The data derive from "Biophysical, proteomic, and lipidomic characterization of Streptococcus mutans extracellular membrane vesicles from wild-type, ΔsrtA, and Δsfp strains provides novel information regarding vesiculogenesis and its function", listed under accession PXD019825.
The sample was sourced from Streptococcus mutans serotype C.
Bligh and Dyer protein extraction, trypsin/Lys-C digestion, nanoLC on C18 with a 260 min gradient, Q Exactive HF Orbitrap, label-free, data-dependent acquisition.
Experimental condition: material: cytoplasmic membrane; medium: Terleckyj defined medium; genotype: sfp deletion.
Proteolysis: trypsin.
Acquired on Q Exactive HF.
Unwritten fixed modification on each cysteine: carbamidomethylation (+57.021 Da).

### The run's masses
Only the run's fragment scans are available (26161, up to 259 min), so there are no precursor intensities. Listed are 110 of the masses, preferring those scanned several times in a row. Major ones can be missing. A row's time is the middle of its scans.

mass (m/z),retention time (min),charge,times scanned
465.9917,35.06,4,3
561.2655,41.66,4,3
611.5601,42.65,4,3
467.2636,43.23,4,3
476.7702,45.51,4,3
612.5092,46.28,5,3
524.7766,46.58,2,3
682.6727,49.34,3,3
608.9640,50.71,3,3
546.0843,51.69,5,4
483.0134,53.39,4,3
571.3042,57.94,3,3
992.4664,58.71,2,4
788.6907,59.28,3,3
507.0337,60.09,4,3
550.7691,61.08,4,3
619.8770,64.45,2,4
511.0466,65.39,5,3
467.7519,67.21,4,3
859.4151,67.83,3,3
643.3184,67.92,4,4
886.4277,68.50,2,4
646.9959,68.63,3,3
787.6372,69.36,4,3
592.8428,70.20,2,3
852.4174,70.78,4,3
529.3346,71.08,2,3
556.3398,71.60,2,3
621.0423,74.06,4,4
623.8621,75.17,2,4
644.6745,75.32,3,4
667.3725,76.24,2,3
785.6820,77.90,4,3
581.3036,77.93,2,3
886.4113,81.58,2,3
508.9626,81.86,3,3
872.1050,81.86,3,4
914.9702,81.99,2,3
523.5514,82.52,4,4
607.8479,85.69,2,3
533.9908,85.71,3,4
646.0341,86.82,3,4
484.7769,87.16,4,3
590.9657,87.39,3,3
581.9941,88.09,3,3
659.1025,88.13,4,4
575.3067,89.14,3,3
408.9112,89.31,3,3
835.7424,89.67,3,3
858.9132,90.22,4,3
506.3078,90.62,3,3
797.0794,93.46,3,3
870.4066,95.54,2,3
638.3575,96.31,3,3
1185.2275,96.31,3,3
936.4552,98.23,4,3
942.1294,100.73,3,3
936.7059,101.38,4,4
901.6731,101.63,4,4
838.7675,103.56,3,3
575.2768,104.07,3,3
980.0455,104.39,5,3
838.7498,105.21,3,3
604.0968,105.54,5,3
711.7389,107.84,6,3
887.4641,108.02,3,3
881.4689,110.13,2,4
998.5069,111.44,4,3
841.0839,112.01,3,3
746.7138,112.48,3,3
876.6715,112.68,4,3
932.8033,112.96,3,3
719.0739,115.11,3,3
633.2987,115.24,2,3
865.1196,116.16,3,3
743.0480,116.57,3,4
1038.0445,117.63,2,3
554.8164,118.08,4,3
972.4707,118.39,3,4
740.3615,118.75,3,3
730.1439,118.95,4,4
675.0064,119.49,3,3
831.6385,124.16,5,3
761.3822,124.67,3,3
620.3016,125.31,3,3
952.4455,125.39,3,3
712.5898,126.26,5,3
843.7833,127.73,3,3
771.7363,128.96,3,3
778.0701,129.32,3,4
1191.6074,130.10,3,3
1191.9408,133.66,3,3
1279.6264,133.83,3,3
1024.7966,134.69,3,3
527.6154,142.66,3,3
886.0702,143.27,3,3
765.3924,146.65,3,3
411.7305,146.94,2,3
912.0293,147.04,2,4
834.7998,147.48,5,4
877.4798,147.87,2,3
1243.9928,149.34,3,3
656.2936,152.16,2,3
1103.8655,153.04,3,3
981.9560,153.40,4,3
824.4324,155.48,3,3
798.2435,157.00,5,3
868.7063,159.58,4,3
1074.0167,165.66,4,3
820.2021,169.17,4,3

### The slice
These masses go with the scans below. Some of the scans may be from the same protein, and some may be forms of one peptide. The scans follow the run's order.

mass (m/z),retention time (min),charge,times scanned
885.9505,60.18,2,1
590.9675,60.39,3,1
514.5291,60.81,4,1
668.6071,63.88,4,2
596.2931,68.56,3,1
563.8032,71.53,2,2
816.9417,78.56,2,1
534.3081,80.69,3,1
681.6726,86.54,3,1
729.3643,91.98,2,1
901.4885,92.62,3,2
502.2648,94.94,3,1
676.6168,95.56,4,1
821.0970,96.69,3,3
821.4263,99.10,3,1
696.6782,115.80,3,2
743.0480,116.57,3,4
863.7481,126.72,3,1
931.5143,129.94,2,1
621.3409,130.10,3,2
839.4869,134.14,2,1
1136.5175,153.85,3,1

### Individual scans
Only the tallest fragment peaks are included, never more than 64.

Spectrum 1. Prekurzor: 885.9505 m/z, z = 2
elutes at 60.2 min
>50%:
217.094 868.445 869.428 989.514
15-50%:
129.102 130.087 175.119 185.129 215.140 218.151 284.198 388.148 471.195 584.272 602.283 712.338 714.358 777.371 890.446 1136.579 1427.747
Leading candidate: EITPGHFVLATEEEAK
Certainty: probable, 90%
Could also be: -
Annotation: 129.102: y1-H2O; 130.087: y1-NH3; 215.140: a2; 218.151: y2; 284.198: int. VLA; 714.358: y13²⁺; 777.371: y7; 890.446: y8; 989.514: y9; 1136.579: y10

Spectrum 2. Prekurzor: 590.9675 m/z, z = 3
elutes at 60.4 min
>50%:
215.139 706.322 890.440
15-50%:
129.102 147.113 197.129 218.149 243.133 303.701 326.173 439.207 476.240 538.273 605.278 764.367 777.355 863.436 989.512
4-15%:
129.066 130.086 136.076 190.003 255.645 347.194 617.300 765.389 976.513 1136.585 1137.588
Same neutral mass as scan 1, in a different charge state and at about the same time. Recurring here: that scan's y2, y7, y8, y9 and y10.
Leading candidate: EITPGHFVLATEEEAK
Certainty: secure, 99%
Could also be: -
Annotation: 129.102: y1-H2O; 130.086: y1-NH3; 147.113: y1; 215.139: a2; 218.149: y2; 243.133: b2; 326.173: b3-H2O; 347.194: y3; 439.207: int. PGHF; 476.240: y4; 538.273: int. PGHFV; 605.278: y5; 617.300: b6-H2O; 706.322: y6; 764.367: b7-H2O; 777.355: y7; 863.436: b8-H2O; 890.440: y8; 976.513: b9-H2O; 989.512: y9; 1136.585: y10; 1137.588: y10+i

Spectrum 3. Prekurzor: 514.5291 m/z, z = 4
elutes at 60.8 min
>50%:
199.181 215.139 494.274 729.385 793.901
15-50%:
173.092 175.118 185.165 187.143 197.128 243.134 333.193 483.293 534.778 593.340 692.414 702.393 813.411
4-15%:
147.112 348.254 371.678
Leading candidate: ILEIEQQTRHDVVAFTR
Certainty: probable, 90%
Could also be: -
Annotation: 175.118: y1; 199.181: a2; 215.139: int. LE-CO; 243.134: int. LE; 494.274: y4; 593.340: y5; 692.414: y6; 729.385: y12²⁺; 793.901: y13²⁺

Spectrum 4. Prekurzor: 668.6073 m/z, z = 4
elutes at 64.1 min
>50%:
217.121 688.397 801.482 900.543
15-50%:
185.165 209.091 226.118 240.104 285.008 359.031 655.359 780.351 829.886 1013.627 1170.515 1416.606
Leading candidate: NKPTFTPHTDTGDFVIVINAEKVK
Certainty: uncertain, 60%
Could also be: another sequence or form [uncertain, 40%]
Annotation: 226.118: b2-NH3; 688.397: y6; 780.351: b14²⁺; 801.482: y7; 829.886: b15²⁺; 900.543: y8; 1013.627: y9

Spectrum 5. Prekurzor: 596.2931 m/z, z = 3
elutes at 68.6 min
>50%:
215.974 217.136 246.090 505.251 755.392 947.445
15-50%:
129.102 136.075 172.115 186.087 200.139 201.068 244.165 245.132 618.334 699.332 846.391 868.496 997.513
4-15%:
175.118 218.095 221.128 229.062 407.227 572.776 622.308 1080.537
Leading candidate: MNIGQVM[+15.9949]ELHLGMAAR
Certainty: probable, 90%
Could also be: -
Annotation: 175.118: y1; 186.087: int. GQ; 218.095: a2; 229.062: b2-NH3; 246.090: b2; 505.251: y5; 572.776: y10²⁺; 618.334: y6; 622.308: y11²⁺; 755.392: y7; 868.496: y8; 997.513: y9

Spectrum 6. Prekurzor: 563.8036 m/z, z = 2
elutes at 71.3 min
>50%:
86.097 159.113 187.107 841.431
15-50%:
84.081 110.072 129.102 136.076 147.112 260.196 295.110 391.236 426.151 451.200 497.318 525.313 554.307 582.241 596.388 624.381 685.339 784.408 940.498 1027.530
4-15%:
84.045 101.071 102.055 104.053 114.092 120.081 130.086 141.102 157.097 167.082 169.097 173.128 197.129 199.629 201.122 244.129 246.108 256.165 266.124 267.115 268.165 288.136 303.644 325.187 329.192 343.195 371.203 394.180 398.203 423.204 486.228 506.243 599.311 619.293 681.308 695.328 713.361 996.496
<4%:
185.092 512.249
Leading candidate: VSVGVMYMIK
Certainty: secure, 99%
Could also be: -
Annotation: 84.081: imm K-NH3; 86.097: imm L/I; 104.053: imm M; 129.102: y1-H2O; 130.086: y1-NH3; 136.076: imm Y; 147.112: y1; 157.097: int. VG; 159.113: a2; 169.097: b2-H2O; 187.107: b2; 244.129: int. SVG; 256.165: int. VGV; 260.196: y2; 267.115: int. MY-CO; 268.165: b3-H2O; 288.136: int. GVM; 295.110: int. MY; 325.187: b4-H2O; 343.195: b4; 391.236: y3; 394.180: int. VMY; 426.151: int. MYM; 451.200: int. GVMY; 685.339: y5; 784.408: y6; 841.431: y7; 940.498: y8; 1027.530: y9
Likely also present: ARTPVVLSGTVDLEHQLPSVNIDHSK, charge 5, m/z 563.31; its peaks: 329.192: b3; 371.203: y3; 486.228: y4; 525.313: b5; 599.311: y5; 624.381: b6; 713.361: y6

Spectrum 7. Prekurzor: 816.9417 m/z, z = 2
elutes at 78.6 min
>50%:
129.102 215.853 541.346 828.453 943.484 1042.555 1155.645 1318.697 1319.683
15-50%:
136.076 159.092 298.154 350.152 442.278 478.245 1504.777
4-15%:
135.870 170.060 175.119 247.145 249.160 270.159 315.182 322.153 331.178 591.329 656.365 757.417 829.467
Leading candidate: KWYIVDATDVPLGR
Certainty: secure, 99%
Could also be: -
Annotation: 136.076: imm Y; 159.092: imm W; 175.119: y1; 298.154: b2-NH3; 315.182: b2; 322.153: int. WY-CO; 350.152: int. WY; 442.278: y4; 478.245: b3; 541.346: y5; 591.329: b4; 656.365: y6; 757.417: y7; 828.453: y8; 943.484: y9; 1042.555: y10; 1155.645: y11; 1318.697: y12; 1504.777: y13

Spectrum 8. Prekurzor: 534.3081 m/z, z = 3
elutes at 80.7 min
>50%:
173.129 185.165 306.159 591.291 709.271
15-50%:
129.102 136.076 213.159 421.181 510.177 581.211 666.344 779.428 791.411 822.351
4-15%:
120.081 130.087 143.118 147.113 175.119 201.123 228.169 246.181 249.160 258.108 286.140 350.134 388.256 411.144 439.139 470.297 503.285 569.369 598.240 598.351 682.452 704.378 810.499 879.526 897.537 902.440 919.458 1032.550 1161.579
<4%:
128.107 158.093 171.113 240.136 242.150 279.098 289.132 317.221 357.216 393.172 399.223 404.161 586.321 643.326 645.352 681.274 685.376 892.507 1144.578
Leading candidate: VLVKELQSLGLDMR
Certainty: secure, 99%
Could also be: -
Annotation: 143.118: int. LG-CO; 158.093: y1-NH3; 171.113: int. LG; 173.129: int. SL-CO; 175.119: y1; 185.165: a2; 201.123: int. SL; 213.159: b2; 228.169: int. VK; 242.150: int. LQ; 286.140: int. GLD; 289.132: y2-NH3; 306.159: y2; 399.223: int. LGLD; 404.161: y3-NH3; 421.181: y3; 470.297: int. LVKE; 569.369: b5; 591.291: y5; 645.352: y11²⁺; 682.452: b6; 704.378: y6; 791.411: y7; 810.499: b7; 879.526: b8-H2O; 897.537: b8; 902.440: y8-NH3; 919.458: y8; 1032.550: y9; 1144.578: y10-NH3; 1161.579: y10

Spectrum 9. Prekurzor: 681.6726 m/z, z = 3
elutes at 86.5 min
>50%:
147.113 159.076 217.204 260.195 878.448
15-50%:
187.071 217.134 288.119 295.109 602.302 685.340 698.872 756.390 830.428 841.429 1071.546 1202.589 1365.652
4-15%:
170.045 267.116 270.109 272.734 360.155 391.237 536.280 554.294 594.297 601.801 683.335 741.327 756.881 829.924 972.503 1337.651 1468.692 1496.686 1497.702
Relative to scan 6, the neutral mass is about 916.40 Da heavier. Recurring here: that scan's y1, y2, y3, y5 and y7.
Leading candidate: TGEPFDNRVSVGVMYMIK
Certainty: secure, 99%
Could also be: -
Annotation: 147.113: y1; 159.076: b2; 187.071: int. GE; 260.195: y2; 267.116: int. MY-CO; 270.109: b3-H2O; 288.119: b3; 295.109: int. MY; 360.155: int. PFD; 391.237: y3; 554.294: y4; 601.801: b11²⁺; 685.340: y5; 698.872: y12²⁺; 756.390: y13²⁺; 829.924: y14²⁺; 841.429: y7; 878.448: y15²⁺; 1202.589: b11

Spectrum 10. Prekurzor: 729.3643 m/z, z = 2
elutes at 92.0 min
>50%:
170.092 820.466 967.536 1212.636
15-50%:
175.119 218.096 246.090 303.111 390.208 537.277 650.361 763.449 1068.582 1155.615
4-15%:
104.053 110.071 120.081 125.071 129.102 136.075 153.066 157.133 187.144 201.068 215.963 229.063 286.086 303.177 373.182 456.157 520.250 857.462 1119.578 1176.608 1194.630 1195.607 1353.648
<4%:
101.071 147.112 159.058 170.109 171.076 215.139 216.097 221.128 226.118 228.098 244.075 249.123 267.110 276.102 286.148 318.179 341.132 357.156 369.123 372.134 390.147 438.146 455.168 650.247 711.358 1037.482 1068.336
Leading candidate: NMGSTFGLIFSQR
Certainty: secure, 99%
Could also be: -
Annotation: 101.071: imm Q; 104.053: imm M; 120.081: imm F; 175.119: y1; 216.097: int. SQ; 218.096: a2; 221.128: int. TF-CO; 229.063: b2-NH3; 246.090: b2; 249.123: int. TF; 276.102: int. MGS; 286.086: b3-NH3; 286.148: y2-NH3; 303.111: b3; 303.177: y2; 318.179: int. FGL; 372.134: b4-H2O; 373.182: y3-NH3; 390.147: b4; 390.208: y3; 520.250: y4-NH3; 537.277: y4; 650.361: y5; 763.449: y6; 820.466: y7; 967.536: y8; 1068.582: y9; 1155.615: y10; 1194.630: y11-H2O; 1195.607: y11-NH3; 1212.636: y11

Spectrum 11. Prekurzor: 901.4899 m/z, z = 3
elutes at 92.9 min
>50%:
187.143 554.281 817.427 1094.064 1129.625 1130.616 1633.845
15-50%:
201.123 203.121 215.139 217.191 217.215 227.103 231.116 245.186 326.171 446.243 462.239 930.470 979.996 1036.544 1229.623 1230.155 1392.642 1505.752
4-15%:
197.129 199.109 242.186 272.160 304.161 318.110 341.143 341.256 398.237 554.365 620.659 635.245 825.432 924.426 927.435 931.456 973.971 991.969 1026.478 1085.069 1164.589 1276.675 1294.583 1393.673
Leading candidate: LKVFVGSEHTHAAQQPEVLDITGLI
Certainty: probable, 90%
Could also be: -
Annotation: 242.186: b2; 245.186: y2; 272.160: int. ITG; 326.171: int. PEV; 341.256: b3; 554.281: int. PEVLD; 817.427: b15²⁺; 930.470: b17²⁺; 979.996: b18²⁺; 1036.544: b19²⁺; 1085.069: b20-H2O²⁺; 1094.064: b20²⁺; 1229.623: b23²⁺; 1633.845: b15

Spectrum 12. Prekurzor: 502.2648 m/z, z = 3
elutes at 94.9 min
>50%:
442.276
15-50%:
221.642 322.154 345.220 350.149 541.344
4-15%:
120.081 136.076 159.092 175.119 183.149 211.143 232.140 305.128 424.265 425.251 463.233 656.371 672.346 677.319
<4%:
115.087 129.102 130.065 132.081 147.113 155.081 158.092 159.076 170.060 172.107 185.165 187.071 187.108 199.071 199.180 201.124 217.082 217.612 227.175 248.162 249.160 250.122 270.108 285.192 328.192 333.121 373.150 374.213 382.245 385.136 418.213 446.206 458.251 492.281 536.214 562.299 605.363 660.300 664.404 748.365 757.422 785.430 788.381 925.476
Relative to scan 7, the neutral mass is about 128.10 Da lighter. Recurring here: scan 7's y1, y4, y5, y6 and y7. Moved by the same mass: that scan's b3 to 350.149 (b2 here), b4 to 463.233 (b3 here).
Leading candidate: WYIVDATDVPLGR
Certainty: secure, 99%
Could also be: -
Annotation: 136.076: imm Y; 158.092: y1-NH3; 159.076: int. DA-CO; 159.092: imm W; 175.119: y1; 183.149: int. PL-CO; 187.071: int. DA; 199.071: int. TD-H2O; 211.143: int. PL; 217.082: int. TD; 221.642: y4²⁺; 232.140: y2; 322.154: a2; 345.220: y3; 350.149: b2; 424.265: y4-H2O; 425.251: y4-NH3; 442.276: y4; 463.233: b3; 541.344: y5; 562.299: b4; 656.371: y6; 748.365: b6; 757.422: y7; 925.476: y9-H2O

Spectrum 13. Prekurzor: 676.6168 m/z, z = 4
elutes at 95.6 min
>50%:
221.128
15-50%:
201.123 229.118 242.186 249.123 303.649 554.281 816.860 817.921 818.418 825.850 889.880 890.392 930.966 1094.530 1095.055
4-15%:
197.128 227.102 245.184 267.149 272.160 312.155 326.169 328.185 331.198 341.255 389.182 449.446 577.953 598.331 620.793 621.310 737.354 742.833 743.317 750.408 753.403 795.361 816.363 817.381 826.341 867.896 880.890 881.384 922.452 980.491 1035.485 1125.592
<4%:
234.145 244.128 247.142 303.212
Against scan 11, this peptide measures about 0.99 Da heavier. Shared peaks include that scan's b2, b3 and y2. Moved by the same mass, divided by the ion's charge: that scan's b15²⁺ to 817.921, b17²⁺ to 930.966, b18²⁺ to 980.491.
Leading candidate: LKVFVGSEHTHAAQQ[+0.9840]PEVLDITGLI
Certainty: uncertain, 60%
Could also be: LKVFVGSEHTHAAQ[+0.9840]QPEVLDITGLI [outside chance, 20%]; another sequence or form [outside chance, 20%]
Annotation under the best match: 242.186: b2; 245.184: y2; 341.255: b3; 753.403: b14²⁺; 817.921: b15²⁺; 818.418: b15²⁺+i; 922.452: b17-NH3²⁺; 930.966: b17²⁺; 980.491: b18²⁺

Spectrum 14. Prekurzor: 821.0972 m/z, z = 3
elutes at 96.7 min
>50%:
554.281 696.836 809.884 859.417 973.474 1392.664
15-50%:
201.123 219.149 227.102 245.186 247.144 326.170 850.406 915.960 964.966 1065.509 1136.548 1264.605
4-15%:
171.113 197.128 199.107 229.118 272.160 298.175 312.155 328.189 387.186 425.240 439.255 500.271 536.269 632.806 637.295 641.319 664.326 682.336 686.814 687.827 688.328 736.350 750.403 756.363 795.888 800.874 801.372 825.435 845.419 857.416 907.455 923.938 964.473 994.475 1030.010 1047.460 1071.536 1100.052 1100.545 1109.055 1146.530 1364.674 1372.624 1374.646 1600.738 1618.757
Compared with scan 11, the neutral mass is about 241.18 Da lighter. The peaks in common include scan 11's y2. Shifted by that mass, divided by the ion's charge: that scan's b15 to 1392.664 (b13 here), b15²⁺ to 696.836 (b13²⁺ here), b17²⁺ to 809.884 (b15²⁺ here), b18²⁺ to 859.417 (b16²⁺ here), b19²⁺ to 915.960 (b17²⁺ here).
Leading candidate: VFVGSEHTHAAQQPEVLDITGLI
Certainty: secure, 99%
Could also be: -
Annotation: 171.113: int. GL; 199.107: int. PE-CO; 201.123: int. EV-CO; 219.149: a2; 227.102: int. PE; 229.118: int. EV; 245.186: y2; 247.144: b2; 272.160: int. ITG; 326.170: int. PEV; 328.189: int. VLD; 387.186: int. DITG; 439.255: int. PEVL; 554.281: int. PEVLD; 632.806: b12²⁺; 687.827: b13-H2O²⁺; 688.328: b13-NH3²⁺; 696.836: b13²⁺; 736.350: b14-H2O²⁺; 756.363: b7; 800.874: b15-H2O²⁺; 801.372: b15-NH3²⁺; 809.884: b15²⁺; 850.406: b16-H2O²⁺; 857.416: b8; 859.417: b16²⁺; 907.455: b17-NH3²⁺; 915.960: b17²⁺; 964.473: b18-H2O²⁺; 964.966: b18-NH3²⁺; 973.474: b18²⁺; 994.475: b9; 1030.010: b19²⁺; 1065.509: b10; 1071.536: b20-H2O²⁺; 1100.052: b21-H2O²⁺; 1100.545: b21-NH3²⁺; 1109.055: b21²⁺; 1136.548: b11; 1264.605: b12; 1364.674: a13; 1374.646: b13-H2O; 1392.664: b13; 1600.738: b15-H2O; 1618.757: b15

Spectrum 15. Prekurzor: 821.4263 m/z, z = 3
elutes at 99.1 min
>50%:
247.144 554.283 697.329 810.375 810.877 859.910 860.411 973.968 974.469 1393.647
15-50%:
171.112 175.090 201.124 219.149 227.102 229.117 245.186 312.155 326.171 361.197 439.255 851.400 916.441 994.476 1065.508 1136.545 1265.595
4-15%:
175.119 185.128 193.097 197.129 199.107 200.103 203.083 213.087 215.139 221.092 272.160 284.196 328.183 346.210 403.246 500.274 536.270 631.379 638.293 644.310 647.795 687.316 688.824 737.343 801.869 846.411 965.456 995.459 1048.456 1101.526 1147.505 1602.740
Relative to scan 14, the neutral mass is about 0.99 Da heavier. Shared peaks include that scan's b2, b9, b10, b11 and y2. Shifted by that mass, divided by the ion's charge: scan 14's b12 to 1265.595, b13 to 1393.647, b13²⁺ to 697.329, b15²⁺ to 810.375, b16²⁺ to 859.910.
Leading candidate: VFVGSEHTHAAQ[+0.9840]QPEVLDITGLI
Certainty: probable, 90%
Could also be: VFVGSEHTHAAQQ[+0.9840]PEVLDITGLI [outside chance, 10%]
Annotation under the best match: 171.112: int. GL; 197.129: int. IT-H2O; 199.107: int. PE-CO; 201.124: int. EV-CO; 215.139: int. IT; 219.149: a2; 227.102: int. PE; 229.117: int. EV; 245.186: y2; 247.144: b2; 272.160: int. ITG; 284.196: y3-H2O; 326.171: int. PEV; 346.210: b3; 439.255: int. PEVL; 554.283: int. PEVLD; 688.824: b13-NH3²⁺; 697.329: b13²⁺; 737.343: b14-NH3²⁺; 801.869: b15-NH3²⁺; 810.375: b15²⁺; 810.877: b15²⁺+i; 851.400: b16-NH3²⁺; 859.910: b16²⁺; 860.411: b16²⁺+i; 916.441: b17²⁺; 965.456: b18-NH3²⁺; 973.968: b18²⁺; 974.469: b18²⁺+i; 994.476: b9; 1065.508: b10; 1136.545: b11; 1265.595: b12; 1393.647: b13

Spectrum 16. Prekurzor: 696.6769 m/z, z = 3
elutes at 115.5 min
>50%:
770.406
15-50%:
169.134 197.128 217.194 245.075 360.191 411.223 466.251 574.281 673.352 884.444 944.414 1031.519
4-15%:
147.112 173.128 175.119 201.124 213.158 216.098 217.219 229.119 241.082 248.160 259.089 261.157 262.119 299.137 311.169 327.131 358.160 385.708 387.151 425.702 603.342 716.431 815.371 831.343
Leading candidate: LSQEEIDEIFNPVYYTK
Certainty: secure, 99%
Could also be: -
Annotation: 147.112: y1; 169.134: int. PV-CO; 173.128: a2; 197.128: int. PV; 201.124: b2; 216.098: int. SQ; 229.119: int. ID; 241.082: int. EE-H2O; 245.075: int. DE; 248.160: y2; 259.089: int. EE; 261.157: int. IF; 262.119: int. FN; 299.137: int. YY-CO; 311.169: b3-H2O; 327.131: int. YY; 358.160: int. EID; 360.191: int. PVY; 385.708: y6²⁺; 387.151: int. QEE; 411.223: y3; 574.281: y4; 673.352: y5; 770.406: y6; 815.371: b7; 884.444: y7; 944.414: b8; 1031.519: y8

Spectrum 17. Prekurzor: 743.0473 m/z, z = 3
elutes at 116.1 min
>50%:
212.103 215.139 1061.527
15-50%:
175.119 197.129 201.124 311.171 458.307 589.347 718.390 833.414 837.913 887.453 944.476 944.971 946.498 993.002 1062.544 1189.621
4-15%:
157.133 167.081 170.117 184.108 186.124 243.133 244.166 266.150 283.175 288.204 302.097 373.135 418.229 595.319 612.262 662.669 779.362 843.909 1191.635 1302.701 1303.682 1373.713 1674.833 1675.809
Leading candidate: EIPNVGEDALKDLDEMGIIR
Certainty: secure, 99%
Could also be: -
Annotation: 175.119: y1; 184.108: int. PN-CO; 212.103: int. PN; 215.139: a2; 243.133: b2; 288.204: y2; 302.097: int. GED; 311.171: int. PNV; 373.135: int. GEDA; 458.307: y4; 589.347: y5; 595.319: y10²⁺; 612.262: int. PNVGED; 718.390: y6; 833.414: y7; 837.913: y15²⁺; 887.453: y16²⁺; 944.476: y17²⁺; 944.971: y17²⁺+i; 946.498: y8; 993.002: y18²⁺; 1061.527: y9; 1189.621: y10; 1302.701: y11; 1674.833: y15

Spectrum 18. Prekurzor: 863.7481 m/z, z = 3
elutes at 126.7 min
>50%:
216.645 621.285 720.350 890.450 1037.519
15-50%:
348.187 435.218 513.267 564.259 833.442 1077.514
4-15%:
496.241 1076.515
Leading candidate: AIDNVSFDIYEGEVFGLVGESGSGK
Certainty: probable, 90%
Could also be: -
Annotation: 348.187: y4; 435.218: y5; 496.241: b5-NH3; 513.267: b5; 564.259: y6; 621.285: y7; 720.350: y8; 833.442: y9; 890.450: y10; 1037.519: y11

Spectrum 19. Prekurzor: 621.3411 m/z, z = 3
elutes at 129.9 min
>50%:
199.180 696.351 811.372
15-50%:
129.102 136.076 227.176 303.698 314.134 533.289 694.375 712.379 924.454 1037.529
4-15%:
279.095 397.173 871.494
Leading candidate: IIAPDTTILIDYMLNR
Certainty: probable, 90%
Could also be: -
Annotation: 136.076: imm Y; 199.180: a2; 227.176: b2; 279.095: int. DY; 314.134: int. PDT; 533.289: y4; 694.375: b7-H2O; 696.351: y5; 712.379: b7; 811.372: y6; 924.454: y7; 1037.529: y8

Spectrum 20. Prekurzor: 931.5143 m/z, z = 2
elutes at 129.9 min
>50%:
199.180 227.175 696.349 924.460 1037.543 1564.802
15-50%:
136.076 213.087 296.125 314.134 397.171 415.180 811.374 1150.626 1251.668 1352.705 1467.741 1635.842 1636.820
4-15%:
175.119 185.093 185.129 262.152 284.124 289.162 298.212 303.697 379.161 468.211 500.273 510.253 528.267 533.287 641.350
The same neutral mass as scan 19, in a different charge state and at about the same time. The peaks in common include that scan's b2, y4, y5, y6, y7 and y8.
Leading candidate: IIAPDTTILIDYMLNR
Certainty: probable, 90%
Could also be: -
Annotation: 136.076: imm Y; 175.119: y1; 185.093: int. PD-CO; 185.129: int. IA; 199.180: a2; 213.087: int. PD; 227.175: b2; 284.124: int. APD; 289.162: y2; 296.125: int. PDT-H2O; 298.212: b3; 314.134: int. PDT; 415.180: int. PDTT; 528.267: int. PDTTI; 533.287: y4; 641.350: int. PDTTIL; 696.349: y5; 811.374: y6; 924.460: y7; 1037.543: y8; 1150.626: y9; 1251.668: y10; 1467.741: y12; 1564.802: y13; 1635.842: y14

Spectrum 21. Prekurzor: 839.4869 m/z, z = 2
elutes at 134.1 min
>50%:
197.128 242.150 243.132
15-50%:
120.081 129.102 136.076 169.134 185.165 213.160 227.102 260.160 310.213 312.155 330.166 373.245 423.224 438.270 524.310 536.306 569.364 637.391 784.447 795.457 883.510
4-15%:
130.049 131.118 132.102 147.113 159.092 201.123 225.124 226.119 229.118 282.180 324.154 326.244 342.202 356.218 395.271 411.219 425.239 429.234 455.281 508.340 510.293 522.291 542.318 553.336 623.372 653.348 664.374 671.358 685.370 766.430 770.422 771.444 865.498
Leading candidate: unassigned

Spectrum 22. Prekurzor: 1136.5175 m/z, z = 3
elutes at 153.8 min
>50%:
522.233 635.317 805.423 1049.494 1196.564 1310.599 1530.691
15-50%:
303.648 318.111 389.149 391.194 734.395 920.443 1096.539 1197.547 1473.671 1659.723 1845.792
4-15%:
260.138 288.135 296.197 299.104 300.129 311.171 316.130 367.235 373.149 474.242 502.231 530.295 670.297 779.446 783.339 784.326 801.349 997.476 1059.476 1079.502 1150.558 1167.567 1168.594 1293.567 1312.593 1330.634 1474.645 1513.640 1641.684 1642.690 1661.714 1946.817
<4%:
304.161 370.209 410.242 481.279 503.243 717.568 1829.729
Leading candidate: GEMALGQNPVVAYMTWEGYNFEDAVIMSER
Certainty: secure, 99%
Could also be: -
Annotation: 260.138: int. TW-CO; 288.135: int. TW; 296.197: int. PVV; 300.129: int. GQN; 304.161: y2; 311.171: int. NPV; 316.130: int. WE; 318.111: b3; 367.235: int. PVVA; 370.209: int. ALGQ; 373.149: int. WEG; 389.149: b4; 391.194: y3; 410.242: int. NPVV; 502.231: b5; 522.233: y4; 530.295: int. PVVAY; 635.317: y5; 670.297: b7-NH3; 734.395: y6; 783.339: b8-H2O; 784.326: b8-NH3; 801.349: b8; 805.423: y7; 920.443: y8; 997.476: b10; 1049.494: y9; 1079.502: b11-NH3; 1096.539: b11; 1150.558: b12-NH3; 1167.567: b12; 1196.564: y10; 1293.567: y11-NH3; 1310.599: y11; 1330.634: b13; 1473.671: y12; 1513.640: y13-NH3; 1530.691: y13; 1642.690: y14-NH3; 1659.723: y14; 1845.792: y15

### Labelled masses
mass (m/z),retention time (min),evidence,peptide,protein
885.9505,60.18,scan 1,EITPGHFVLATEEEAK,oppF
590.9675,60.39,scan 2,EITPGHFVLATEEEAK,oppF
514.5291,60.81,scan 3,ILEIEQQTRHDVVAFTR,purB
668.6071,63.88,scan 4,NKPTFTPHTDTGDFVIVINAEKVK (uncertain),"rplM, if the peptide is right"
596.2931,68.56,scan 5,MNIGQVM[+15.9949]ELHLGMAAR,rpoB
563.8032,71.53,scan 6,VSVGVMYMIK,rpoB
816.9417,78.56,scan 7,KWYIVDATDVPLGR,rplM
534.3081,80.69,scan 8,VLVKELQSLGLDMR,rpoB
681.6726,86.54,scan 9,TGEPFDNRVSVGVMYMIK,rpoB
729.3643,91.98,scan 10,NMGSTFGLIFSQR,purB
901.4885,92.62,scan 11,LKVFVGSEHTHAAQQPEVLDITGLI,rplM
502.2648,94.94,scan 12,WYIVDATDVPLGR,rplM
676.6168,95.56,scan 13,LKVFVGSEHTHAAQQ[+0.9840]PEVLDITGLI (uncertain),"rplM, if the peptide is right"
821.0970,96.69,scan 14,VFVGSEHTHAAQQPEVLDITGLI,rplM
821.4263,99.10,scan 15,VFVGSEHTHAAQ[+0.9840]QPEVLDITGLI (site uncertain),rplM
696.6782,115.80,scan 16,LSQEEIDEIFNPVYYTK,purB
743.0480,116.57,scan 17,EIPNVGEDALKDLDEMGIIR,rpoB
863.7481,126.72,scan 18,AIDNVSFDIYEGEVFGLVGESGSGK,oppF (or a close relative)
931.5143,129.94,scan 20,IIAPDTTILIDYMLNR,purB
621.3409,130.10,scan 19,IIAPDTTILIDYMLNR,purB
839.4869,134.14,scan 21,no label,-
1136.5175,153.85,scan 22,GEMALGQNPVVAYMTWEGYNFEDAVIMSER,rpoB

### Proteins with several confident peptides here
- Scans 1, 2 and 18: 2 peptides of Oligopeptide transport ATP-binding protein OppF (oppF, P72479). These scans cover residues 28-52 and 288-303 of its 308 residues. 1 of the peptides could also come from a close relative.
- Scans 3, 10, 16, 19 and 20: 4 peptides of Adenylosuccinate lyase (purB, P72478). These scans cover residues 59-75, 311-326, 344-356 and 403-419 of its 432 residues.
- Scans 5, 6, 8, 9, 17 and 22: 6 peptides of DNA-directed RNA polymerase subunit beta (rpoB, Q8DS46). These scans cover residues 747-776, 808-827, 962-977, 1018-1035 and 1126-1139 of its 1187 residues.
- Scans 7, 11, 12, 14 and 15: 4 peptides of Large ribosomal subunit protein uL13 (rplM, A0AAX1K2P0). These scans cover residues 16-29 and 124-148 of its 148 residues. Scans 4 and 13 may belong here too.